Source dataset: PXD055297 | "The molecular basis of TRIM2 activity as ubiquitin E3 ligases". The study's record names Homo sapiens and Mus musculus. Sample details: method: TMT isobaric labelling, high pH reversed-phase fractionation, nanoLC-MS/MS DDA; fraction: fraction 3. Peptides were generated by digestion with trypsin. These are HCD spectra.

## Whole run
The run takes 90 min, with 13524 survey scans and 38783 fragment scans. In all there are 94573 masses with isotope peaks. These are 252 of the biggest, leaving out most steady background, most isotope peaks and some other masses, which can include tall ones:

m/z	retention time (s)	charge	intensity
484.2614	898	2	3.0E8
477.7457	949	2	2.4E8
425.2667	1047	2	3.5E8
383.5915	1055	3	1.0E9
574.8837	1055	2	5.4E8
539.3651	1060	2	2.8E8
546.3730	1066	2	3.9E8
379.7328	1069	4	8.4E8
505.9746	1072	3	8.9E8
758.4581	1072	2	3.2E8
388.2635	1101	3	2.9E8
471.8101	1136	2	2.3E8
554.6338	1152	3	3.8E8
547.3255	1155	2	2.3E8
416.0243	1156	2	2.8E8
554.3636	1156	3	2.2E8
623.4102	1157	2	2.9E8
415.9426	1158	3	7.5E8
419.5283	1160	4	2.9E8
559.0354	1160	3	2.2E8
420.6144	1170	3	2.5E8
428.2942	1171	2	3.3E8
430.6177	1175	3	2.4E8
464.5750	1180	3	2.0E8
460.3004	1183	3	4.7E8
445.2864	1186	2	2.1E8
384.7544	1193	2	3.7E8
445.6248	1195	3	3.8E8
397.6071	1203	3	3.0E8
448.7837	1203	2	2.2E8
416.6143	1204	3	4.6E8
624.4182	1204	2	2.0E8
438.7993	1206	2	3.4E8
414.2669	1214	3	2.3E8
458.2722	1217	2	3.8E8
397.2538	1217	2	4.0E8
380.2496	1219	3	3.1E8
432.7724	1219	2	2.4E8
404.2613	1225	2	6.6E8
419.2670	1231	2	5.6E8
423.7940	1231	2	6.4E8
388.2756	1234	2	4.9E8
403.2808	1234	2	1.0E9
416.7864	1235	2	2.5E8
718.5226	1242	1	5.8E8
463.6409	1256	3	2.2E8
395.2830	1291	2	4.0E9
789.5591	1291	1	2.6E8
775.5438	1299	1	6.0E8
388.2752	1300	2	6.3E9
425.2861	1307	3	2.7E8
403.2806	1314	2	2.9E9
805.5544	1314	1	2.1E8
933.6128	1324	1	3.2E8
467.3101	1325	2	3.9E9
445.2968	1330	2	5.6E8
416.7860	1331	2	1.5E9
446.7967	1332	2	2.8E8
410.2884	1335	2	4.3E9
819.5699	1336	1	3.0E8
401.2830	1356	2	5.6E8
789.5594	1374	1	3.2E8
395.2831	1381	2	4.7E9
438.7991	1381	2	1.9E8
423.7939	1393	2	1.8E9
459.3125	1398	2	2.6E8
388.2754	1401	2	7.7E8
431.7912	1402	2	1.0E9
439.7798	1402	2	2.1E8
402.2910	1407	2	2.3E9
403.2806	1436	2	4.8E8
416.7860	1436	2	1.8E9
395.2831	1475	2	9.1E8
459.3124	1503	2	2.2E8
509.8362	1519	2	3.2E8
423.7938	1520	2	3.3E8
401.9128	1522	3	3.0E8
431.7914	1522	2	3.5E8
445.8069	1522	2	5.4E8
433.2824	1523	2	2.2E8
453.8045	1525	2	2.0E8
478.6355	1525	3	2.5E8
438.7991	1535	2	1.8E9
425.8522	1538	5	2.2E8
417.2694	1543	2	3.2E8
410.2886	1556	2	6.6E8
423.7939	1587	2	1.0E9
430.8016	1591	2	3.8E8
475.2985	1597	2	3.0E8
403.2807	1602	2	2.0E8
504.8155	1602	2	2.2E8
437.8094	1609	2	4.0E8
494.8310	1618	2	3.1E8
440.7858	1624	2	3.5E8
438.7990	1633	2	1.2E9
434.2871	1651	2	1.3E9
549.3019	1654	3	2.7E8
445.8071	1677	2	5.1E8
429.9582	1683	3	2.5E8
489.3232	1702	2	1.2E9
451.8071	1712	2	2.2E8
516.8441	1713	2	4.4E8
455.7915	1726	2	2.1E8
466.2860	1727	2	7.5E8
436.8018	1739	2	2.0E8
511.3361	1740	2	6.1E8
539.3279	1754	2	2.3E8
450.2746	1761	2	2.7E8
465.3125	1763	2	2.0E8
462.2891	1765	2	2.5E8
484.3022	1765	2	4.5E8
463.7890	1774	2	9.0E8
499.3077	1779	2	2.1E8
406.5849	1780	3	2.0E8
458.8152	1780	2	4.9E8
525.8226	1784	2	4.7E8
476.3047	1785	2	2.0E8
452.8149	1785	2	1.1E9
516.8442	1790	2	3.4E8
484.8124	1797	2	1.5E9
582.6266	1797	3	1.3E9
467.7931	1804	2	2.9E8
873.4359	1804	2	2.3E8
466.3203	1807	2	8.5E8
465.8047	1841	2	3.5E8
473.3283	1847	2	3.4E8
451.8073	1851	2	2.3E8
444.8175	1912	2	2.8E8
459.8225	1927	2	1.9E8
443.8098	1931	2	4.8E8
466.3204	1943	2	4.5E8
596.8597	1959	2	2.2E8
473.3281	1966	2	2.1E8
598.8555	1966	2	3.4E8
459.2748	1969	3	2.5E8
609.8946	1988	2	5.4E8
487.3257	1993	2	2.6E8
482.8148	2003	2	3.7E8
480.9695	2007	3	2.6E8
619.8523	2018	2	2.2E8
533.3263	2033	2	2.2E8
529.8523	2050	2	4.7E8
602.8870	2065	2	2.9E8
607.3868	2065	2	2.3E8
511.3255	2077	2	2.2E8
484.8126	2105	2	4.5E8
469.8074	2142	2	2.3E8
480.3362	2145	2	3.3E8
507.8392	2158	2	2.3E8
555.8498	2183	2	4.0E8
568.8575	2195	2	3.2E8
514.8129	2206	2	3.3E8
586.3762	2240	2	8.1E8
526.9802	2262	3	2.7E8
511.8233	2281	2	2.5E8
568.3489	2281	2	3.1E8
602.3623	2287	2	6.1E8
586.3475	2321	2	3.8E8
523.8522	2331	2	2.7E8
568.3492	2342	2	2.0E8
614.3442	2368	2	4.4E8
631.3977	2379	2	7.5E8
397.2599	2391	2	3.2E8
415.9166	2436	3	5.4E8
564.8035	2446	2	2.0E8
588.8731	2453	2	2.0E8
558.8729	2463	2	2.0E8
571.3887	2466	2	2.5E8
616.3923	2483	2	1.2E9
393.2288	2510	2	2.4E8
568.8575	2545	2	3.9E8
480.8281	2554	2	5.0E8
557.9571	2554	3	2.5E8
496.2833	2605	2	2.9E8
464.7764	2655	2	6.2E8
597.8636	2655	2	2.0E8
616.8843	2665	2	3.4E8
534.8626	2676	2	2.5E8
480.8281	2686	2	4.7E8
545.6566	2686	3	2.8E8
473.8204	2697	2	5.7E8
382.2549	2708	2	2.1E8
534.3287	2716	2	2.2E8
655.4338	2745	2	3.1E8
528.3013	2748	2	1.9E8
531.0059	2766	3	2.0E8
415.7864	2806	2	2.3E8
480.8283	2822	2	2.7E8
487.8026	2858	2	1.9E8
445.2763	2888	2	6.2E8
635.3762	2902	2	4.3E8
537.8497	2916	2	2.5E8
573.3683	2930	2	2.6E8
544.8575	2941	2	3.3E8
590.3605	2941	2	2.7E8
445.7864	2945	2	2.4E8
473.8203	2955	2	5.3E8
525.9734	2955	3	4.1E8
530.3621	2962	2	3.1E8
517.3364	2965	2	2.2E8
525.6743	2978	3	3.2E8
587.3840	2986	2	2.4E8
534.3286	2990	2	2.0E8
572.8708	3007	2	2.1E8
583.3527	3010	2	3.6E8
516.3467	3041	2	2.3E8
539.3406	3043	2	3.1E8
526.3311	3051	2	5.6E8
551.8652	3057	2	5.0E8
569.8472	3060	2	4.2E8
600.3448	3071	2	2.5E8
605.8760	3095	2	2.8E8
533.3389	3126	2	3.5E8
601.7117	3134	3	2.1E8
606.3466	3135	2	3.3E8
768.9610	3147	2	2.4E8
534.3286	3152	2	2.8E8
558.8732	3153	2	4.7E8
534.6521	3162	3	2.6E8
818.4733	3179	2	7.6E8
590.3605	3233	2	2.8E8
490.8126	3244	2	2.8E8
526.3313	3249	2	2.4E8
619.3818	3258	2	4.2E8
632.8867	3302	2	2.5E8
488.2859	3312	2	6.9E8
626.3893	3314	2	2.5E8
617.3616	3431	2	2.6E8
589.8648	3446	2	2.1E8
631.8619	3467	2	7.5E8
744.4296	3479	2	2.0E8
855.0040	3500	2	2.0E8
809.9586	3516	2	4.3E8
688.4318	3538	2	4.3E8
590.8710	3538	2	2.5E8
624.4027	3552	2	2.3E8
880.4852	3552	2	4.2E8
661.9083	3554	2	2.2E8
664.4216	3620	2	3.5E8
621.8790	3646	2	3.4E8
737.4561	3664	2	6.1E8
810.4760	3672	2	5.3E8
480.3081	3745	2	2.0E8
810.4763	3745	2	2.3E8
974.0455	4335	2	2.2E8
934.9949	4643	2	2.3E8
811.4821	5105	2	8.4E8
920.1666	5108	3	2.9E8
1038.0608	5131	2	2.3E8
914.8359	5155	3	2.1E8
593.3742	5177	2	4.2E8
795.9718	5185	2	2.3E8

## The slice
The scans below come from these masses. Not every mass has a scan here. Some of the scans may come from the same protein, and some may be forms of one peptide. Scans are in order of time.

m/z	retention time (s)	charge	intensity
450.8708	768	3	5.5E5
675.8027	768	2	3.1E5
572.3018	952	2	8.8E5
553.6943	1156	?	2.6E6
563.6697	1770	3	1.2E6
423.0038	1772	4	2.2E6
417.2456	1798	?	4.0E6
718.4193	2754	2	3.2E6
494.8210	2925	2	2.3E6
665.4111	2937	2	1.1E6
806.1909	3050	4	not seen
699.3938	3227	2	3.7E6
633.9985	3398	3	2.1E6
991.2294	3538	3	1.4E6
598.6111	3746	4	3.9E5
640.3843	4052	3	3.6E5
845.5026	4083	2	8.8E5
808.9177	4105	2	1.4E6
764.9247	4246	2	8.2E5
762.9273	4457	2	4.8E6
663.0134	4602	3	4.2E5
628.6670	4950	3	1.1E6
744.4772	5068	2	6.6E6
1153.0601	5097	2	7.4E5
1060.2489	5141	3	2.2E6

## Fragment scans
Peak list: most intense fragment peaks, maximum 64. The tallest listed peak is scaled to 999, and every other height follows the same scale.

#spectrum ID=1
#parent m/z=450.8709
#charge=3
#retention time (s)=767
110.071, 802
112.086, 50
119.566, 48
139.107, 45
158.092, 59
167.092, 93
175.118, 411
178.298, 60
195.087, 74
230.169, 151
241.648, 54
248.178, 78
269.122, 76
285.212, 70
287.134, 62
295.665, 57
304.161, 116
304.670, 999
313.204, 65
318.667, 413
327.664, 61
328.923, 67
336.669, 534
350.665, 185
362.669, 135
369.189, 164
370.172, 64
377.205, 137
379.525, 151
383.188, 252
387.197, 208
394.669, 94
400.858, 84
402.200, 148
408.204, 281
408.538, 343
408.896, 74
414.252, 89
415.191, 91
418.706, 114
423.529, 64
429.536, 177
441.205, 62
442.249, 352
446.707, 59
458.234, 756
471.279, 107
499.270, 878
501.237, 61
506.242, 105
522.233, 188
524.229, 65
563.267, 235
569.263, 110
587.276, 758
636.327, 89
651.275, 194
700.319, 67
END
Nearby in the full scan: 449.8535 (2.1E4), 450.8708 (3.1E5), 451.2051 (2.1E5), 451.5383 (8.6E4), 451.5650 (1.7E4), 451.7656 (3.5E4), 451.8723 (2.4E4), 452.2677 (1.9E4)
Peptide: (tmt)-M(ox)EGHEAM(ox)ER (99%)
Source protein: Transcriptional repressor p66-beta (Gatad2b, Q8VHR5)
Marked peaks:
499.270,b3-CH4SO
110.071,imm H
587.276,y5-CH4SO
458.234,y4-CH4SO
175.118,y1
442.249,b2-CH4SO
563.267,b3
387.197,y3-CH4SO
651.275,y5
522.233,y4
350.665,b4++
429.536,parent-CH4SO+++
230.169,cleaved tag
377.205,b1
362.669,y6-CH4SO++
304.161,y2
506.242,b2
394.669,y6++
415.191,b5++
636.327,b4-CH4SO
700.319,b4
524.229,b7++
287.134,y2-NH3
158.092,y1-NH3
112.086,imm R-NH3

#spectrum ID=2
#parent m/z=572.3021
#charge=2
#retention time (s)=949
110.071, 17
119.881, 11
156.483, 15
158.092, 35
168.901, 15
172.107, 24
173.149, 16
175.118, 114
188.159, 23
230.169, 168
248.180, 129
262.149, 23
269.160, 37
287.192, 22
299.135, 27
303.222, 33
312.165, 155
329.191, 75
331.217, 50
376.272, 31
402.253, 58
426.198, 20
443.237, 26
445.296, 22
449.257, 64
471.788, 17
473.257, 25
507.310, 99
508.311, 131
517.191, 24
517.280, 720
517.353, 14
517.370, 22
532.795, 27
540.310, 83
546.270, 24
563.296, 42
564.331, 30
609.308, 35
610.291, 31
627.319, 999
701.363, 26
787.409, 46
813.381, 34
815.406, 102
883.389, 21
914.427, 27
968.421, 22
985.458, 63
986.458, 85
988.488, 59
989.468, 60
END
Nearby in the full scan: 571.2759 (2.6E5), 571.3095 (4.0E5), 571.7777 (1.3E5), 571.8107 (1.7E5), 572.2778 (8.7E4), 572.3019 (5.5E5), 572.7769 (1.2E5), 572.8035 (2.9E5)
Peptide: (tmt)-TADPSNPGR (99%)
Source protein: Spermatogenesis-associated serine-rich protein 2 (Spats2, Q8K1N4)
Marked peaks:
627.319,y6
517.280,b3
230.169,cleaved tag
312.165,y3-NH3
175.118,y1
815.406,b6
329.191,y3
402.253,b2
331.217,b1
787.409,a6
563.296,parent-H2O++
158.092,y1-NH3
609.308,y6-H2O
813.381,y8
303.222,a1
610.291,y6-NH3
299.135,internal PSN
701.363,b5
443.237,y4

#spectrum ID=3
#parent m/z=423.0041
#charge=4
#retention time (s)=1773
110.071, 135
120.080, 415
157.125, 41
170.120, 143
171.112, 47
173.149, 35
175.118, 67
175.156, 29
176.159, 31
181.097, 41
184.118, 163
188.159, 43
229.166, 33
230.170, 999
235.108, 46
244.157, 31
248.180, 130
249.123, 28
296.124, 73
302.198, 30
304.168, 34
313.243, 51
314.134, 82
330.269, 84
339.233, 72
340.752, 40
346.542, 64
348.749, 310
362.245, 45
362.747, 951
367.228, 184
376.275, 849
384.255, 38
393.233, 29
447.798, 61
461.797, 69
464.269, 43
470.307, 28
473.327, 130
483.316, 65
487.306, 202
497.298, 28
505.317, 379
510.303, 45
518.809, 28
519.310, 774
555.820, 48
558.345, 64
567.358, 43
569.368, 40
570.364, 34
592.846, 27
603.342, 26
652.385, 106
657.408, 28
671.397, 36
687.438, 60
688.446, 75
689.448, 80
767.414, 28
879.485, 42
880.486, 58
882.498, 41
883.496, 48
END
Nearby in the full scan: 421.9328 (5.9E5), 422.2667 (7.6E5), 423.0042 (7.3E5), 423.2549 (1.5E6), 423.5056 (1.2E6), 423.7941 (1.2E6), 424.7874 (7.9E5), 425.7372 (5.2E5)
Peptide: (tmt)-HK(tmt)PTDFEK(tmt) (99%)
Source protein: Protein FAM162A (Fam162a, Q9D6U8)
Marked peaks:
230.170,cleaved tag
362.747,b2++
376.275,y1
519.310,b5++
120.080,imm F
505.317,y2
487.306,y2-H2O
367.228,b1
184.118,b1++
110.071,imm H
652.385,y3
314.134,internal PTD
296.124,internal PTD-H2O
339.233,a1
461.797,b4++
346.542,b5+++
510.303,b5-H2O++
244.157,y2-H2O++
767.414,y4
592.846,b6++

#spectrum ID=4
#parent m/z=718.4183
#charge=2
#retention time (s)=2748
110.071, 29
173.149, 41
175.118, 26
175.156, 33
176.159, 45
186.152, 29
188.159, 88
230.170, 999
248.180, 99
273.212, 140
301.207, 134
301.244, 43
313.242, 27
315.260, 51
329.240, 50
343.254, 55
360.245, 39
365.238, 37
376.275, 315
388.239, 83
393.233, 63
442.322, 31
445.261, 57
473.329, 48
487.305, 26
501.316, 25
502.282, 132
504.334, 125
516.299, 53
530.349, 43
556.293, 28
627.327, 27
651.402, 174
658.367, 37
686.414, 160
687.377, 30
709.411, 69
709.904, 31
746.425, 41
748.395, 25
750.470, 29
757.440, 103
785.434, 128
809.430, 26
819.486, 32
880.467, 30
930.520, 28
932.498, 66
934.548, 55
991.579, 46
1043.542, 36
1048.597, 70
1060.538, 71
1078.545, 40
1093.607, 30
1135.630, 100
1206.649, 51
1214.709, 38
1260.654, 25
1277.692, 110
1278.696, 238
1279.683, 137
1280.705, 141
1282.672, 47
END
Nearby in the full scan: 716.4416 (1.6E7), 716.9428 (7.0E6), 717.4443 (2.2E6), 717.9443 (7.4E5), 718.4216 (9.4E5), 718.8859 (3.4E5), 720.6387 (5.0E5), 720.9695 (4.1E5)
Peptide: (tmt)-ASGGPSVFQK(tmt) (99%)
Source protein: Serine/threonine-protein kinase BRSK1 (Brsk1, Q5RJI5)
Marked peaks:
230.170,cleaved tag
376.275,y1
651.402,y3
273.212,a1
301.207,b1
502.282,b4
785.434,b7
504.334,y2
757.440,a7
1135.630,y9
388.239,b2
1048.597,y8
709.411,parent-H2O++
932.498,b8
445.261,b3
934.548,y6
991.579,y7
360.245,a2
1043.542,b9-NH3
819.486,y5-H2O
709.904,parent-NH3++
750.470,y4
487.305,y2-NH3

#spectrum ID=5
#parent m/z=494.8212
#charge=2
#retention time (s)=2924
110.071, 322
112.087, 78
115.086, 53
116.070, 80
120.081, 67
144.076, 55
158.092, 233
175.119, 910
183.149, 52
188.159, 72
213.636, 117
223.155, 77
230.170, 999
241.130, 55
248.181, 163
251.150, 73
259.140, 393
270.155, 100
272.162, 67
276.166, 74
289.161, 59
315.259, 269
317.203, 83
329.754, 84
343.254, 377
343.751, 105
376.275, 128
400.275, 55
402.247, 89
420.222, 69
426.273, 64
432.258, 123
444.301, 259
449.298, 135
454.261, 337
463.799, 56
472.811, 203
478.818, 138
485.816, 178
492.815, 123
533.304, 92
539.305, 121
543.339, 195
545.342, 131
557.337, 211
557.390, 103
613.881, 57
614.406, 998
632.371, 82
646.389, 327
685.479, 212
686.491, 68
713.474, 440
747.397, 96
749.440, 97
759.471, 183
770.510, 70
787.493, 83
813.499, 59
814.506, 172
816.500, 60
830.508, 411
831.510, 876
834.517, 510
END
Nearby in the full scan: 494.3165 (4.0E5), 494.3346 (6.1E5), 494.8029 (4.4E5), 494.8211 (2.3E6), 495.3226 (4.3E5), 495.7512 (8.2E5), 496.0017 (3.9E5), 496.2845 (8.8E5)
Peptide: (tmt)-LTLGVTR (75%)
Source protein: Tubulin polyglutamylase complex subunit 2 (Tpgs2, Q66JT5), if the peptide is right
Marked peaks:
230.170,cleaved tag
614.406,b4
175.119,y1
713.474,b5
259.140,y2-NH3
343.254,b1
646.389,y6
315.259,a1
444.301,b2
158.092,y1-NH3
685.479,a5
485.816,parent-H2O++
545.342,y5
432.258,y4
557.390,b3
112.087,imm R-NH3
276.166,y2
272.162,internal TLG

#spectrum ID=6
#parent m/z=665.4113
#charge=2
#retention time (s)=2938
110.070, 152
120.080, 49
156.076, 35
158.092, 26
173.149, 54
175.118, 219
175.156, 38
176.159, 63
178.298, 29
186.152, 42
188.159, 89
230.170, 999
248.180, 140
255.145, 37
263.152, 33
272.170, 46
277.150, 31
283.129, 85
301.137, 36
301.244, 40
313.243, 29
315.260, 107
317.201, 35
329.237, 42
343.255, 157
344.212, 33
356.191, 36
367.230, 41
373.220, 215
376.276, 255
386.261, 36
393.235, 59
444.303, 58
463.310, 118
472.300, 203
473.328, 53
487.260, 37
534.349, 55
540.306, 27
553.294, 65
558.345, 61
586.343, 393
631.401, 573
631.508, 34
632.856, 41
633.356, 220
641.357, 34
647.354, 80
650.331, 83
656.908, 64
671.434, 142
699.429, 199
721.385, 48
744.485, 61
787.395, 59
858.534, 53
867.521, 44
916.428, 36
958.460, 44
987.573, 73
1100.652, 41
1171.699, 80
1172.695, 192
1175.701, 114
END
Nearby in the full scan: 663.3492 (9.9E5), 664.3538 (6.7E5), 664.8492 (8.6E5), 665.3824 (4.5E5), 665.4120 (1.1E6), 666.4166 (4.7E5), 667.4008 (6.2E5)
Peptide: (tmt)-LENLPASK(tmt) (99%)
Source protein: Actin-related protein 2/3 complex subunit 2 (Arpc2, Q9CVB6)
Marked peaks:
230.170,cleaved tag
631.401,y4
586.343,b3
376.276,y1
472.300,b2
699.429,b4
343.255,b1
671.434,a4
463.310,y2
315.260,a1
987.573,y7
558.345,a3
744.485,y5
444.303,a2
534.349,y3
858.534,y6
867.521,b6

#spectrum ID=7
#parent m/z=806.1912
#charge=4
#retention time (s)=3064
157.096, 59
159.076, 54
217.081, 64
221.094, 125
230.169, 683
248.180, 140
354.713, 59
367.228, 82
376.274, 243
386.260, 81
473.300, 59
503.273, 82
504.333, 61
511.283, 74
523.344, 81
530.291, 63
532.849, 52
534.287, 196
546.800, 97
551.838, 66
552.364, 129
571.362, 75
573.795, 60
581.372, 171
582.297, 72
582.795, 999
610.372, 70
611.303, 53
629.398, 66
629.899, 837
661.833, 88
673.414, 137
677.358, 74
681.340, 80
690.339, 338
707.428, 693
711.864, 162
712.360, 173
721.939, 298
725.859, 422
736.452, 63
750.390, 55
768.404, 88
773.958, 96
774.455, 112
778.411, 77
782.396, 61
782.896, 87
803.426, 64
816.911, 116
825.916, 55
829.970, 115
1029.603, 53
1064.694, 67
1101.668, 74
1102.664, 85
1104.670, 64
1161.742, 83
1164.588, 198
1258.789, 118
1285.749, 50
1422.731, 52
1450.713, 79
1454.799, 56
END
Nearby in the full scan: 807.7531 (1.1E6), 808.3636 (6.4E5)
Peptide: (tmt)-SRPYSAGTN(deam)GTGAISEPSPPK(tmt)PSFK(tmt) (90%)
Source protein: Spermatogenesis-associated serine-rich protein 2 (Spats2, Q8K1N4)
Marked peaks:
582.795,b9++
629.899,y7++
707.428,y4
230.169,cleaved tag
725.859,b13++
690.339,b12++
721.939,y9++
376.274,y1
1164.588,b9
581.372,y6++
673.414,y8++
1258.789,y7
816.911,b15-H2O++
829.970,y11++
661.833,b11++
782.896,b14++ M+1
1161.742,y6
523.344,y2
681.340,b12-H2O++
1450.713,b13
610.372,y3
1064.694,y5
217.081,internal TN(deam)
803.426,b5-NH3
736.452,internal PSPPK(tmt)
782.396,b14++
573.795,b9-H2O++
473.300,b2
825.916,b15++
159.076,internal SA
611.303,b10++
532.849,y5++

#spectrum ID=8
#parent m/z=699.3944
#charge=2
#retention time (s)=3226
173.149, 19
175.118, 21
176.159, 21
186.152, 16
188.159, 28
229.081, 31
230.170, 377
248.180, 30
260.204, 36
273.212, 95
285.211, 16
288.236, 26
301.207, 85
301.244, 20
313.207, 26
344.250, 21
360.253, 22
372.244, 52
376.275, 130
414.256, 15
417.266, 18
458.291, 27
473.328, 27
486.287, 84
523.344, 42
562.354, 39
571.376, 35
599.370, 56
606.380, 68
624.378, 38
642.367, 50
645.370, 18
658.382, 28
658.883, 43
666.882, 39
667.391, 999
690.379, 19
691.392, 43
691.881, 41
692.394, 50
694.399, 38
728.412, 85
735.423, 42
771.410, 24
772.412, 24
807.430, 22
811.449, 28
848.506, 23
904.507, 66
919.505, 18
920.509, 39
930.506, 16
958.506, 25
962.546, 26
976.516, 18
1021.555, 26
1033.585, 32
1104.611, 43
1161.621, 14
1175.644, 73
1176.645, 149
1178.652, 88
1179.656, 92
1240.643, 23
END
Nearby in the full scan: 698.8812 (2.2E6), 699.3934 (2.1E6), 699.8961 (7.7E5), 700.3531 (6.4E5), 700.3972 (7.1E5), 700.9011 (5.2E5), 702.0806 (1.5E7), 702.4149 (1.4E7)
Peptide: (tmt)-AANLEM(ox)FK(tmt) (99%)
Source protein: Transcriptional repressor p66-beta (Gatad2b, Q8VHR5)
Marked peaks:
230.170,cleaved tag
376.275,y1
273.212,a1
728.412,b5
301.207,b1
486.287,b3
606.380,y3-CH4SO
599.370,b4
372.244,b2
735.423,y4-CH4SO
523.344,y2
571.376,a4
1033.585,y7-CH4SO
811.449,b6-CH4SO
458.291,a3
962.546,y6-CH4SO
848.506,y5-CH4SO
344.250,a2

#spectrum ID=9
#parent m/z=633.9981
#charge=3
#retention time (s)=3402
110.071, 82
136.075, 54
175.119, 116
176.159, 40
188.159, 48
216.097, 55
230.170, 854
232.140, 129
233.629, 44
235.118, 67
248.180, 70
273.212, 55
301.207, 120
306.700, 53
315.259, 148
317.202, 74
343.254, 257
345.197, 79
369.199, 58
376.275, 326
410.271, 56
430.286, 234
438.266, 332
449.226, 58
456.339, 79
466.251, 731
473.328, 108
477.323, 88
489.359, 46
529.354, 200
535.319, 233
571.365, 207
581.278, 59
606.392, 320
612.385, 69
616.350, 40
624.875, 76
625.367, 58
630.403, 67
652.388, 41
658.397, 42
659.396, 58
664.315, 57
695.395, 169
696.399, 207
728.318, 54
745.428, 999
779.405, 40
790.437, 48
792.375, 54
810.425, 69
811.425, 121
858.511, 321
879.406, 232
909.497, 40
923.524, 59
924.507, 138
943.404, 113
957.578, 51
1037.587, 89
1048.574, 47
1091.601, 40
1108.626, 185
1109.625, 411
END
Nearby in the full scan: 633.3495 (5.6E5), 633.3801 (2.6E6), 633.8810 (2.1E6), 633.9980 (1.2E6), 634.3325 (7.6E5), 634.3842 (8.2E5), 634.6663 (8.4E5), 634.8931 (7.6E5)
Peptide: (tmt)-SIVTDLVSQM(ox)DPHGR (99%)
Source protein: Dynamin-like GTPase OPA1, mitochondrial (Opa1, P58281)
Marked peaks:
745.428,b5
230.170,cleaved tag
466.251,y4
858.511,b6
430.286,b2
879.406,y8-CH4SO
529.354,b3
232.140,y2
175.119,y1
943.404,y8
110.071,imm H
317.202,b1
612.385,b4-H2O
630.403,b4
581.278,y5
449.226,y4-NH3
369.199,y3
664.315,y6-CH4SO
792.375,y7-CH4SO
728.318,y6
957.578,b7
233.629,y4++

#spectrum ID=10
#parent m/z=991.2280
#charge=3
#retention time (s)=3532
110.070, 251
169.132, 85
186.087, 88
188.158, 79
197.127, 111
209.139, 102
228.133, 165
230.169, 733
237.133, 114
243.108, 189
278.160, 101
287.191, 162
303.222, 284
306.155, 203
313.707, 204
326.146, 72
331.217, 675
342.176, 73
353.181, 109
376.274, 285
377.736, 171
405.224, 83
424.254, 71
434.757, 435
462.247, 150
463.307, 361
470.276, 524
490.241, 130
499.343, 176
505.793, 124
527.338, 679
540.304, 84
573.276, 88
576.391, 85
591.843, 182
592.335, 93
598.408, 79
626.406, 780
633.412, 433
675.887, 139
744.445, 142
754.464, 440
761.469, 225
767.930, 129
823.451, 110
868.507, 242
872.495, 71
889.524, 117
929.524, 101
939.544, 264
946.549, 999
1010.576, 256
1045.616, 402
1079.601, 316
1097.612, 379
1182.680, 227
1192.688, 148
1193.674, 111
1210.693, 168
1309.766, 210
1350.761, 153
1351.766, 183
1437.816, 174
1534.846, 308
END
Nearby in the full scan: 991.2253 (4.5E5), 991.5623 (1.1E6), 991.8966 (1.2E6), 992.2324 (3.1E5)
Peptide: (tmt)-TPVVQNAASIVQPSPAHVGQQGLSK(tmt) (99%)
Source protein: Transcriptional repressor p66-beta (Gatad2b, Q8VHR5)
Marked peaks:
946.549,y7
626.406,b4
230.169,cleaved tag
527.338,b3
331.217,b1
754.464,b5
633.412,y4
1045.616,y8
1097.612,b9
463.307,y2
1079.601,b9-H2O
1534.846,y13
376.274,y1
303.222,a1
939.544,b7
1010.576,b8
110.070,imm H
868.507,b6
1182.680,y9
761.469,y5
1309.766,b11
306.155,internal PAH
243.108,internal QN
1351.766,y11 M+1
591.843,y9++
499.343,a3
1437.816,b12
1210.693,b10
228.133,internal VQ
1350.761,y11
462.247,internal PAHVG
1192.688,b10-H2O
744.445,y5-NH3
675.887,y11++
490.241,internal PSPAH
767.930,y13++
889.524,y6
237.133,internal HV
197.127,internal PV
1193.674,b10-NH3
823.451,y14-NH3++
353.181,internal PSPA
209.139,internal HV-CO
929.524,y7-NH3
186.087,internal NA
169.132,internal PV-CO
576.391,y3
405.224,internal PAHV
598.408,a4
342.176,internal VQN
872.495,y6-NH3
424.254,internal PVVQ

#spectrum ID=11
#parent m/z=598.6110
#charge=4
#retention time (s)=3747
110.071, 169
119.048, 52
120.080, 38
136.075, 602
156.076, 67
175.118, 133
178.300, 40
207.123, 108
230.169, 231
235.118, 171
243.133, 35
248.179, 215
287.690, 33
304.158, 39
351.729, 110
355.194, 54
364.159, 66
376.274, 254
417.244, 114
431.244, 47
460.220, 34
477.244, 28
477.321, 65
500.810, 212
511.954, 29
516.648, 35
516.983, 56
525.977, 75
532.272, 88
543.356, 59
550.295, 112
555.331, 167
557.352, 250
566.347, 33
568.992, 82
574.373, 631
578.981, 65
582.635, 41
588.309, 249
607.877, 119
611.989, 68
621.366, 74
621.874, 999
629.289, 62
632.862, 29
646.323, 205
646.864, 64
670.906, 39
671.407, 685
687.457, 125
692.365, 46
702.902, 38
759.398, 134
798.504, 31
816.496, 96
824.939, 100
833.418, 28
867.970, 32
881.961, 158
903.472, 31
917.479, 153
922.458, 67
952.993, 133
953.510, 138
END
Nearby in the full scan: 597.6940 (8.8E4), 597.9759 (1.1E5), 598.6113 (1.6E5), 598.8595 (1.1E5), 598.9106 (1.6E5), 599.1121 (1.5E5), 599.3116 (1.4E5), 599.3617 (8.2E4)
Peptide: (tmt)-K(tmt)DLANLEVPHELPTK(tmt) (99%)
Source protein: Transcriptional repressor p66-beta (Gatad2b, Q8VHR5)
Marked peaks:
621.874,b7++
671.407,b8++
574.373,y3
376.274,y1
557.352,b6++
230.169,cleaved tag
500.810,b5++
235.118,internal PH
110.071,imm H
687.457,y4
351.729,b2++
207.123,internal PH-CO
816.496,y5
568.992,b11+++
525.977,b10+++
364.159,internal PHE
477.321,y2
243.133,internal LE
287.690,y3++
798.504,b3-NH3
477.244,internal PHEL

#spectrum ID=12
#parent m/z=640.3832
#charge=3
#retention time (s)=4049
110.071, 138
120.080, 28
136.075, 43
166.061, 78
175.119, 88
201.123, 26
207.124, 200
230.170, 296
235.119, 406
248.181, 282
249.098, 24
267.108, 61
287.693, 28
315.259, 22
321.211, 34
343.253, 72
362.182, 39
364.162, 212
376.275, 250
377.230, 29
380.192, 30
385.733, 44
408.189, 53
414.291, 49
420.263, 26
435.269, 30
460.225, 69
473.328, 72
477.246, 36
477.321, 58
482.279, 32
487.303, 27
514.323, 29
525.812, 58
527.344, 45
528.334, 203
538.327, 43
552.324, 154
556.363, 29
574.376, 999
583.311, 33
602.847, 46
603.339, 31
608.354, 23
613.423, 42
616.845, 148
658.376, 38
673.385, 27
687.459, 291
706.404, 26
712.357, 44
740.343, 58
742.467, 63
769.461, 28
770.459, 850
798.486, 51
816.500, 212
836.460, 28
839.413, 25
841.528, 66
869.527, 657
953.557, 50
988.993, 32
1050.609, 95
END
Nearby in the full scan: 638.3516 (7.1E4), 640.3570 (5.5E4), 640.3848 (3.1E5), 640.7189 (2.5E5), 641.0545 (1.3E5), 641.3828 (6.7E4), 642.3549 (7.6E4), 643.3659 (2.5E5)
Compared with scan 11, this peptide measures about 472.29 Da lighter. Shared peaks include scan 11's y1, y2, y3, y3++, y4 and y5.
Peptide: (tmt)-LANLEVPHELPTK(tmt) (99%)
Source protein: Transcriptional repressor p66-beta (Gatad2b, Q8VHR5)
Marked peaks:
574.376,y3
770.459,b5
869.527,b6
235.119,internal PH
230.170,cleaved tag
687.459,y4
376.275,y1
364.162,internal PHE
816.500,y5
528.334,b3
207.124,internal PH-CO
552.324,b8++
616.845,b9++
110.071,imm H
1050.609,y7
343.253,b1
841.528,a6
742.467,a5
267.108,internal HE
525.812,y7++
477.321,y2
798.486,y5-H2O
953.557,y6
414.291,b2
362.182,internal HEL-H2O
477.246,internal PHEL
380.192,internal HEL
556.363,y3-H2O
287.693,y3++
673.385,b10++
249.098,internal HE-H2O
315.259,a1

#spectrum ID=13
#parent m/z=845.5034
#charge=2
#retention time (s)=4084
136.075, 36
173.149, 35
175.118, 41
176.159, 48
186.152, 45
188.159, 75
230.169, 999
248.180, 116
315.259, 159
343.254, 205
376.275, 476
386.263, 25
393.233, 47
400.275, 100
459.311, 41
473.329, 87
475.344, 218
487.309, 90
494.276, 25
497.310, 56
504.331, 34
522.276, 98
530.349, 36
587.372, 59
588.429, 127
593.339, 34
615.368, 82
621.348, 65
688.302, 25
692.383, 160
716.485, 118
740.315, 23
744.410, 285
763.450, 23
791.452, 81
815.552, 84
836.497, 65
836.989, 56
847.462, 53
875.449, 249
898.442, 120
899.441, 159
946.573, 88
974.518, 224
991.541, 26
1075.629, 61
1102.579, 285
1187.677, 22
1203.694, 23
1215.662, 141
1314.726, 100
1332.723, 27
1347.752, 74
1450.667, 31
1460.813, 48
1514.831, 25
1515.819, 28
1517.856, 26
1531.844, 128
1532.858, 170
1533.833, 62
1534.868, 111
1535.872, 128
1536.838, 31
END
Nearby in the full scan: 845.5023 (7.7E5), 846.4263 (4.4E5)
Peptide: (tmt)-LGSQEMVQIVK(tmt) (99%)
Source protein: Lipid droplet-associated hydrolase (Ldah, Q8BVA5)
Marked peaks:
230.169,cleaved tag
376.275,y1
1102.579,b8
744.410,b5
875.449,b6
974.518,b7
475.344,y2
343.254,b1
315.259,a1
1215.662,b9
588.429,y3
716.485,y4
400.275,b2
1314.726,b10
487.309,b3
815.552,y5
615.368,b4
1347.752,y10
836.497,parent-H2O++
1075.629,y7
587.372,a4
836.989,parent-NH3++
459.311,a3
593.339,y8-H2O++
1203.694,y8

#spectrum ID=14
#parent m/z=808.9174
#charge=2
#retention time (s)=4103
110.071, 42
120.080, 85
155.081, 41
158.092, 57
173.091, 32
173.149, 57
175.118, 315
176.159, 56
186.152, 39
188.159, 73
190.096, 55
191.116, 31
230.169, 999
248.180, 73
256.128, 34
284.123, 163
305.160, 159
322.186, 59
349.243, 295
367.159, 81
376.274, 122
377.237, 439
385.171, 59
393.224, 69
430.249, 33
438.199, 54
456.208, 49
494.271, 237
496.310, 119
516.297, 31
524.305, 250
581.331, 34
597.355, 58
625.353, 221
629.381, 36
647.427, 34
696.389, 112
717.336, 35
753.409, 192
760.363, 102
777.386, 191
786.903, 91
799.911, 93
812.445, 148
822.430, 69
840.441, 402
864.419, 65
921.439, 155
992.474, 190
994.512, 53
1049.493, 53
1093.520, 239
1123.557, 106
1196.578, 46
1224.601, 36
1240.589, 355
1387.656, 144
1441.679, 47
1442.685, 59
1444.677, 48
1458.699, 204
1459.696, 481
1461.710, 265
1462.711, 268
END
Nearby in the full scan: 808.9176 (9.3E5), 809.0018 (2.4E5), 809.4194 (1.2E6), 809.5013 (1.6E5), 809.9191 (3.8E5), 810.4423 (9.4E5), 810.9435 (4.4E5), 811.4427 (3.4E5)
Peptide: (tmt)-FFTAGSPGETAFR (99%)
Source protein: Dynamin-like GTPase OPA1, mitochondrial (Opa1, P58281)
Marked peaks:
230.169,cleaved tag
377.237,b1
840.441,b6
1240.589,y12
175.118,y1
349.243,a1
524.305,b2
1093.520,y11
494.271,y4
625.353,b3
753.409,b5
777.386,y7
992.474,y10
284.123,internal PGE
305.160,y2-NH3
921.439,y9
812.445,a6
496.310,a2
696.389,b4
1123.557,b9
760.363,y7-NH3
799.911,parent-H2O++
120.080,imm F
393.224,y3
822.430,b6-H2O
864.419,y8
322.186,y2
385.171,internal PGET
597.355,a3
158.092,y1-NH3
994.512,b8
456.208,internal PGETA
155.081,internal PG
1224.601,b10
173.091,internal TA

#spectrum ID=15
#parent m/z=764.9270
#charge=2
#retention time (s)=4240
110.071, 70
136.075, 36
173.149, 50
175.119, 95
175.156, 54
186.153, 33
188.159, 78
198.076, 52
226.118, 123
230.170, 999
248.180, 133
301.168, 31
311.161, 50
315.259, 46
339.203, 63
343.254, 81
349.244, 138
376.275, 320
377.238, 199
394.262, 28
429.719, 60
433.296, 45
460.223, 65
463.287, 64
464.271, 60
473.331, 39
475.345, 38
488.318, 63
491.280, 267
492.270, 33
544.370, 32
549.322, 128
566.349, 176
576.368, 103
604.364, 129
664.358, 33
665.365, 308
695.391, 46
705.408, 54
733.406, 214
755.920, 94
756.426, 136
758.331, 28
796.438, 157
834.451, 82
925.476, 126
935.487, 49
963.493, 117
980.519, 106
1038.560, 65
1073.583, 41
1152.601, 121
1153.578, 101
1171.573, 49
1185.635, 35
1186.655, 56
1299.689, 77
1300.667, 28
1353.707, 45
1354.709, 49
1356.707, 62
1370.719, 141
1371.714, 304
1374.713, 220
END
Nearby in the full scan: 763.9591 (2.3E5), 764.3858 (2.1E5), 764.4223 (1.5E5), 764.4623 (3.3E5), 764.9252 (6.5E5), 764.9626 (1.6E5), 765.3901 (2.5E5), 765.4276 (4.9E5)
Peptide: (tmt)-FNLETEW(kyn)K(tmt) (90%)
Source protein: Dynamin-like GTPase OPA1, mitochondrial (Opa1, P58281)
Marked peaks:
230.170,cleaved tag
376.275,y1
491.280,b2
733.406,b4
377.238,b1
566.349,y2
796.438,y4
349.244,a1
756.426,parent-H2O++ M+1
604.364,b3
549.322,y2-NH3
925.476,y5
1152.601,y7
963.493,b6
576.368,a3
1153.578,b7
755.920,parent-H2O++
834.451,b5
1038.560,y6
463.287,a2
705.408,a4
695.391,y3

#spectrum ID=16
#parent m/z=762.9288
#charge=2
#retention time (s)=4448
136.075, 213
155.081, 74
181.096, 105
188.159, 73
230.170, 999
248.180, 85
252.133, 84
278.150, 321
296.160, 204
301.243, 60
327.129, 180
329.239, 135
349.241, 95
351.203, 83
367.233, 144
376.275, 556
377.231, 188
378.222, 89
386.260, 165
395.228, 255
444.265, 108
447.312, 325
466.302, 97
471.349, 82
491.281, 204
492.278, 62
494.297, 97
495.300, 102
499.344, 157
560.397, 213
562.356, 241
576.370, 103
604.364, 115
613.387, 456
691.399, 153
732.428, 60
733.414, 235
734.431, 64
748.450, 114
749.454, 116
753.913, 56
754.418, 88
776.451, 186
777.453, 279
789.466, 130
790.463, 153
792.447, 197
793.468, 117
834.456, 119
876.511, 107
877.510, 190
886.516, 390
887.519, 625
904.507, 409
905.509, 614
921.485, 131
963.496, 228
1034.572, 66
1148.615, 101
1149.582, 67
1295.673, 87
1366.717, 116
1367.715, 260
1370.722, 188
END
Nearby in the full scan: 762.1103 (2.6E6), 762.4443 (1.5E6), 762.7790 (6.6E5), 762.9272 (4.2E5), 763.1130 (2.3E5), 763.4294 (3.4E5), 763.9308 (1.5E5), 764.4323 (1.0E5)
Against scan 15, this peptide measures about 4.00 Da lighter. Shared peaks include that scan's b2, b3, b4, b5, b6 and y1. Shifted by that mass: that scan's b7 to 1149.582, y2 to 562.356, y3 to 691.399, y4 to 792.447, y5 to 921.485.
Peptide: (tmt)-FNLETEWK(tmt) (99%)
Source protein: Dynamin-like GTPase OPA1, mitochondrial (Opa1, P58281)
Marked peaks:
230.170,cleaved tag
376.275,y1
562.356,y2
733.414,b4
963.496,b6
491.281,b2
792.447,y4
691.399,y3
921.485,y5
834.456,b5
604.364,b3
576.370,a3
1148.615,y7
349.241,a1
754.418,parent-NH3++
1149.582,b7
1034.572,y6
753.913,parent-H2O++

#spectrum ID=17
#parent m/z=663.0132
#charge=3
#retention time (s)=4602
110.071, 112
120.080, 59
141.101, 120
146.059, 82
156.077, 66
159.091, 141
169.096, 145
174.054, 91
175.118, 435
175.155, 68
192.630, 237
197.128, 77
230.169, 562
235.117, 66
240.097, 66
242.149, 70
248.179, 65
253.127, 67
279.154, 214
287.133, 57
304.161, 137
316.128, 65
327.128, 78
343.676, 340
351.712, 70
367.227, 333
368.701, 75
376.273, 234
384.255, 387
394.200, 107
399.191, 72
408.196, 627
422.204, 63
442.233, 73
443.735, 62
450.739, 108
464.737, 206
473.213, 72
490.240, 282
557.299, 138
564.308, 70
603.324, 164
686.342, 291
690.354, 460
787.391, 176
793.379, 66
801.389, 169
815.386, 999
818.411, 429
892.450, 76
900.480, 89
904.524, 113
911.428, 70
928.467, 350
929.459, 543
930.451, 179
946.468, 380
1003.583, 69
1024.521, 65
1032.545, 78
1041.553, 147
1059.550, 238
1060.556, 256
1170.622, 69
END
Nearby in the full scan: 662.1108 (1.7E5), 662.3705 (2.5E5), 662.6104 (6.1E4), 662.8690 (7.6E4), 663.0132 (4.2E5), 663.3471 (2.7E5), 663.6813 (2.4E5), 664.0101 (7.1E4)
Peptide: (tmt)-HW(kyn)EEILQQSLWER (90%)
Source protein: Dynamin-like GTPase OPA1, mitochondrial (Opa1, P58281)
Marked peaks:
815.386,b4
408.196,b4++
230.169,cleaved tag
690.354,y5
175.118,y1
818.411,y6
946.468,y7
928.467,b5
343.676,b3++
367.227,b1
686.342,b3
490.240,y3
1060.556,y8 M+1
1059.550,y8
279.154,b2++
464.737,b5++
787.391,a4
801.389,y6-NH3
603.324,y4
1041.553,b6
159.091,imm W
557.299,b2
304.161,y2
110.071,imm H
900.480,a5
399.191,b4-H2O++
473.213,y3-NH3
242.149,internal LQ
316.128,internal WE
287.133,y2-NH3

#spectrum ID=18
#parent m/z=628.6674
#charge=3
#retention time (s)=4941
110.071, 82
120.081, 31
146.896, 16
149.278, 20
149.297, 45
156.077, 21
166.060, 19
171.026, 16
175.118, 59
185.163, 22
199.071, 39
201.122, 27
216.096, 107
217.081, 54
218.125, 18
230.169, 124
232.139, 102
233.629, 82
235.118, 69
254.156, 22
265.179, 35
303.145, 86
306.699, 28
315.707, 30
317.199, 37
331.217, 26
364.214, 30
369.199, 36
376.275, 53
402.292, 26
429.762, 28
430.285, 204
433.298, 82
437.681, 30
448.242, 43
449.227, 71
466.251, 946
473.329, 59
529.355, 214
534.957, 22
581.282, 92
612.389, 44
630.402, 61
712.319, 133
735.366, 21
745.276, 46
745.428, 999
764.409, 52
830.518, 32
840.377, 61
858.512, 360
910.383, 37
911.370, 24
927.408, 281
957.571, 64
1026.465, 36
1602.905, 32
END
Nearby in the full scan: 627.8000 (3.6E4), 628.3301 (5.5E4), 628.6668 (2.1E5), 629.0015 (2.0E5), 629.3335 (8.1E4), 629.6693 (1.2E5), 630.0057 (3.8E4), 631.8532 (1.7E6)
Relative to scan 9, the neutral mass is about 15.99 Da lighter. Shared peaks include that scan's b6, b7, y1, y2, y3, y4, y4++ and y5. Shifted by that mass: scan 9's y6 to 712.319, y8 to 927.408.
Peptide: (tmt)-SIVTDLVSQMDPHGR (99%)
Source protein: Dynamin-like GTPase OPA1, mitochondrial (Opa1, P58281)
Marked peaks:
745.428,b5
466.251,y4
858.512,b6
927.408,y8
529.355,b3
430.285,b2
712.319,y6
230.169,cleaved tag
216.096,internal SQ
232.139,y2
581.282,y5
233.629,y4++
110.071,imm H
449.227,y4-NH3
235.118,internal PH
957.571,b7
840.377,y7
630.402,b4
175.118,y1
217.081,internal TD
612.389,b4-H2O
448.242,y4-H2O
199.071,internal TD-H2O
910.383,y8-NH3
317.199,b1
369.199,y3
1026.465,y9
830.518,a6
201.122,internal VT
402.292,a2

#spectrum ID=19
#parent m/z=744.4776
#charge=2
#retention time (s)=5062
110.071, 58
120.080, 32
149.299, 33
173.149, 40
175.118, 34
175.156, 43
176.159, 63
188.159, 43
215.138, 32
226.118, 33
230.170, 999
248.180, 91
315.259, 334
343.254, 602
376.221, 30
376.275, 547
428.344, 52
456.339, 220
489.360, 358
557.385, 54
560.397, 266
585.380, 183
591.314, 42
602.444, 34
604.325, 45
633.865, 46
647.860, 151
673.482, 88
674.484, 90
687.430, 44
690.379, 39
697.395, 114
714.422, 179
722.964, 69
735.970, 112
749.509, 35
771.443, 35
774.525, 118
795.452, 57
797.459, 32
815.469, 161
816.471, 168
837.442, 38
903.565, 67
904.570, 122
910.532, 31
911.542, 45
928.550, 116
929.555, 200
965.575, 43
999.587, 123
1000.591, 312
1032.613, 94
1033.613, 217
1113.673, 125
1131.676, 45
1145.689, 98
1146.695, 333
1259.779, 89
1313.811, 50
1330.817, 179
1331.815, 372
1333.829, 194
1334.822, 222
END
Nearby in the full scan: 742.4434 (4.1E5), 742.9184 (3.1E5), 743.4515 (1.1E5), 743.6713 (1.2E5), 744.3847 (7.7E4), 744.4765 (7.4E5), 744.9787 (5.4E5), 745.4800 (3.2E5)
Peptide: (tmt)-IIEETLALK(tmt) (99%)
Source protein: Actin-related protein 2/3 complex subunit 2 (Arpc2, Q9CVB6)
Marked peaks:
230.170,cleaved tag
343.254,b1
376.275,y1
489.360,y2
315.259,a1
560.397,y3
456.339,b2
585.380,b3
714.422,b4
816.471,b5 M+1
815.469,b5
999.587,b7
774.525,y5
928.550,b6
735.970,parent-NH3++
1145.689,y8
1032.613,y7
673.482,y4
903.565,y6
557.385,a3
428.344,a2
215.138,internal TL
797.459,b5-H2O

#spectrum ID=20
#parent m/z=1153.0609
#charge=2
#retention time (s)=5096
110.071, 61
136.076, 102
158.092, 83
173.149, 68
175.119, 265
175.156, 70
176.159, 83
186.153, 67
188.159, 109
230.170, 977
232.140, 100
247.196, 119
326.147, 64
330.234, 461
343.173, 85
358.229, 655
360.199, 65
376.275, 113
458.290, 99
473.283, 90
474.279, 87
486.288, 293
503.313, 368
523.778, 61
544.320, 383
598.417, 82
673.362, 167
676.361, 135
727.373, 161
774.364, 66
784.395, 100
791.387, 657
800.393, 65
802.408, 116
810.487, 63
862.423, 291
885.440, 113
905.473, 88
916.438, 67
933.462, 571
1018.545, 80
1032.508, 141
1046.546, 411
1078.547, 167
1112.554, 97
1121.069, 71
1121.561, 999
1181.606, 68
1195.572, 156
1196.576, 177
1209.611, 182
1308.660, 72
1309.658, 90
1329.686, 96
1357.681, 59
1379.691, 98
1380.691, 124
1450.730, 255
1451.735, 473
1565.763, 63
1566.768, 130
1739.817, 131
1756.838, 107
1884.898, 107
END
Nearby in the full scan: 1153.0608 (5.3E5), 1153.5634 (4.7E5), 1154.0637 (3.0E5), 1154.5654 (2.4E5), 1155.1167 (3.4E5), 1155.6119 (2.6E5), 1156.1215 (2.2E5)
Peptide: (tmt)-QQW(kyn)DAAIYFM(ox)EEALQGR (90%)
Source protein: Dynamin-like GTPase OPA1, mitochondrial (Opa1, P58281)
Marked peaks:
230.170,cleaved tag
791.387,b4
358.229,b1
933.462,b6
330.234,a1
1046.546,b7
544.320,y5
486.288,b2
862.423,b5
175.119,y1
1450.730,y13-CH4SO
1209.611,b8
1196.576,y10-CH4SO M+1
673.362,y6
1195.572,y10-CH4SO
1032.508,y9-CH4SO
676.361,b3
1380.691,y12-CH4SO M+1
802.408,y7
885.440,y8-CH4SO
136.076,imm Y
784.395,y7-H2O
232.140,y2
458.290,a2
1379.691,y12-CH4SO
473.283,y4
1309.658,y11-CH4SO M+1
905.473,a6
343.173,y3-NH3
158.092,y1-NH3
1018.545,a7
1308.660,y11-CH4SO
916.438,b6-NH3
774.364,b4-NH3
360.199,y3
1565.763,y14-CH4SO

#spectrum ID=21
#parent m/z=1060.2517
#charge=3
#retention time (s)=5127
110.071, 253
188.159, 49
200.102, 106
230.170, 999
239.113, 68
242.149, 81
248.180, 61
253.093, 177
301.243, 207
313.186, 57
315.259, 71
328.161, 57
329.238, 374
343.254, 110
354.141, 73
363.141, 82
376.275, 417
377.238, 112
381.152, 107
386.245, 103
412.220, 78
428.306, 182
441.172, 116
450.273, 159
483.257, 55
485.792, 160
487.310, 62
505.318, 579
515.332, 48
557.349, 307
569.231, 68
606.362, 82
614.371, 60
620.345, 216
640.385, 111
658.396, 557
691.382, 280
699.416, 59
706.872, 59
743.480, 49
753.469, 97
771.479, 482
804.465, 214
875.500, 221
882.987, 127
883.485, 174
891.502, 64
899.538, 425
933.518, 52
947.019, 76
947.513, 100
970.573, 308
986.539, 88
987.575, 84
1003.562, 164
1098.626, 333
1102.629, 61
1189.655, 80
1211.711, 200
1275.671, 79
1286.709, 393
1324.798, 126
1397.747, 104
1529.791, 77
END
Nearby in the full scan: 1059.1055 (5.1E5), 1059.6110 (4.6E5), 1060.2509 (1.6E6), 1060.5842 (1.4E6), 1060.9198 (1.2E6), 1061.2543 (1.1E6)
Peptide: (tmt)-VVETIQAQLLSTHDQPSVQALADEK(tmt) (99%)
Source protein: Serine/threonine-protein kinase BRSK1 (Brsk1, Q5RJI5)
Marked peaks:
230.170,cleaved tag
505.318,y2
658.396,b4
771.479,b5
899.538,b6
376.275,y1
1286.709,y10
329.238,b1
1098.626,b8
970.573,b7
557.349,b3
691.382,y4
110.071,imm H
875.500,y6
620.345,y3
804.465,y5
301.243,a1
1211.711,b9
428.306,b2
253.093,internal HD
883.485,b14++ M+1
1003.562,y7
882.987,b14++
1324.798,b10
441.172,internal STHD
640.385,b4-H2O
381.152,internal HDQ
200.102,internal QA
1397.747,y11-NH3
947.513,b15++ M+1
753.469,b5-H2O
986.539,y7-NH3
242.149,internal IQ
1189.655,y9
412.220,internal QPSV
1529.791,y12
947.019,b15++
354.141,internal THD
239.113,internal TH
487.310,y2-H2O
1102.629,y8
313.186,internal IQA
328.161,internal QAQ
483.257,internal PSVQA
743.480,a5

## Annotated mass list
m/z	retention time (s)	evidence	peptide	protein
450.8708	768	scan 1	(tmt)-M(ox)EGHEAM(ox)ER	Gatad2b
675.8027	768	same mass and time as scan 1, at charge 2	(tmt)-M(ox)EGHEAM(ox)ER	Gatad2b
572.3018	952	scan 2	(tmt)-TADPSNPGR	Spats2
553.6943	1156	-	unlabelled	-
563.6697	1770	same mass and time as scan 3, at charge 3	(tmt)-HK(tmt)PTDFEK(tmt)	Fam162a
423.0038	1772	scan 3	(tmt)-HK(tmt)PTDFEK(tmt)	Fam162a
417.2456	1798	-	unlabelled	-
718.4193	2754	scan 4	(tmt)-ASGGPSVFQK(tmt)	Brsk1
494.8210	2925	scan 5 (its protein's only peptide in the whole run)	(tmt)-LTLGVTR (uncertain)	Tpgs2, if the peptide is right (rests on one peptide)
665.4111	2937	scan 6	(tmt)-LENLPASK(tmt)	Arpc2
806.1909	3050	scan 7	(tmt)-SRPYSAGTN(deam)GTGAISEPSPPK(tmt)PSFK(tmt)	Spats2
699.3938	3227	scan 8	(tmt)-AANLEM(ox)FK(tmt)	Gatad2b
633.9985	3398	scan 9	(tmt)-SIVTDLVSQM(ox)DPHGR	Opa1
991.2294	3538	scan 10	(tmt)-TPVVQNAASIVQPSPAHVGQQGLSK(tmt)	Gatad2b
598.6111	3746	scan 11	(tmt)-K(tmt)DLANLEVPHELPTK(tmt)	Gatad2b
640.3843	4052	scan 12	(tmt)-LANLEVPHELPTK(tmt)	Gatad2b
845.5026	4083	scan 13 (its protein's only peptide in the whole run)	(tmt)-LGSQEMVQIVK(tmt)	Ldah (rests on one peptide)
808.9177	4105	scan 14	(tmt)-FFTAGSPGETAFR	Opa1
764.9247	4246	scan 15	(tmt)-FNLETEW(kyn)K(tmt)	Opa1
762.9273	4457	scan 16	(tmt)-FNLETEWK(tmt)	Opa1
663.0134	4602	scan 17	(tmt)-HW(kyn)EEILQQSLWER	Opa1
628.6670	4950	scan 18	(tmt)-SIVTDLVSQMDPHGR	Opa1
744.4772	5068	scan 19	(tmt)-IIEETLALK(tmt)	Arpc2
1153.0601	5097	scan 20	(tmt)-QQW(kyn)DAAIYFM(ox)EEALQGR	Opa1
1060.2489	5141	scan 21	(tmt)-VVETIQAQLLSTHDQPSVQALADEK(tmt)	Brsk1

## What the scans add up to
- Scans 1, 8, 10, 11 and 12: 5 peptides of Transcriptional repressor p66-beta (Gatad2b, Q8VHR5). These scans cover residues 34-42, 52-66, 149-156 and 201-225 of its 594 residues.
- Scans 2 and 7: 2 peptides of Spermatogenesis-associated serine-rich protein 2 (Spats2, Q8K1N4). These scans cover residues 461-469 and 503-527 of its 545 residues.
- Scans 4 and 21: 2 peptides of Serine/threonine-protein kinase BRSK1 (Brsk1, Q5RJI5). These scans cover residues 650-659 and 705-729 of its 778 residues.
- Scans 6 and 19: 2 peptides of Actin-related protein 2/3 complex subunit 2 (Arpc2, Q9CVB6). These scans cover residues 10-18 and 99-106 of its 300 residues.
- Scans 9, 14, 15, 16, 17, 18 and 20: 5 peptides of Dynamin-like GTPase OPA1, mitochondrial (Opa1, P58281). These scans cover residues 182-194, 446-460, 572-579, 615-627 and 739-755 of its 960 residues.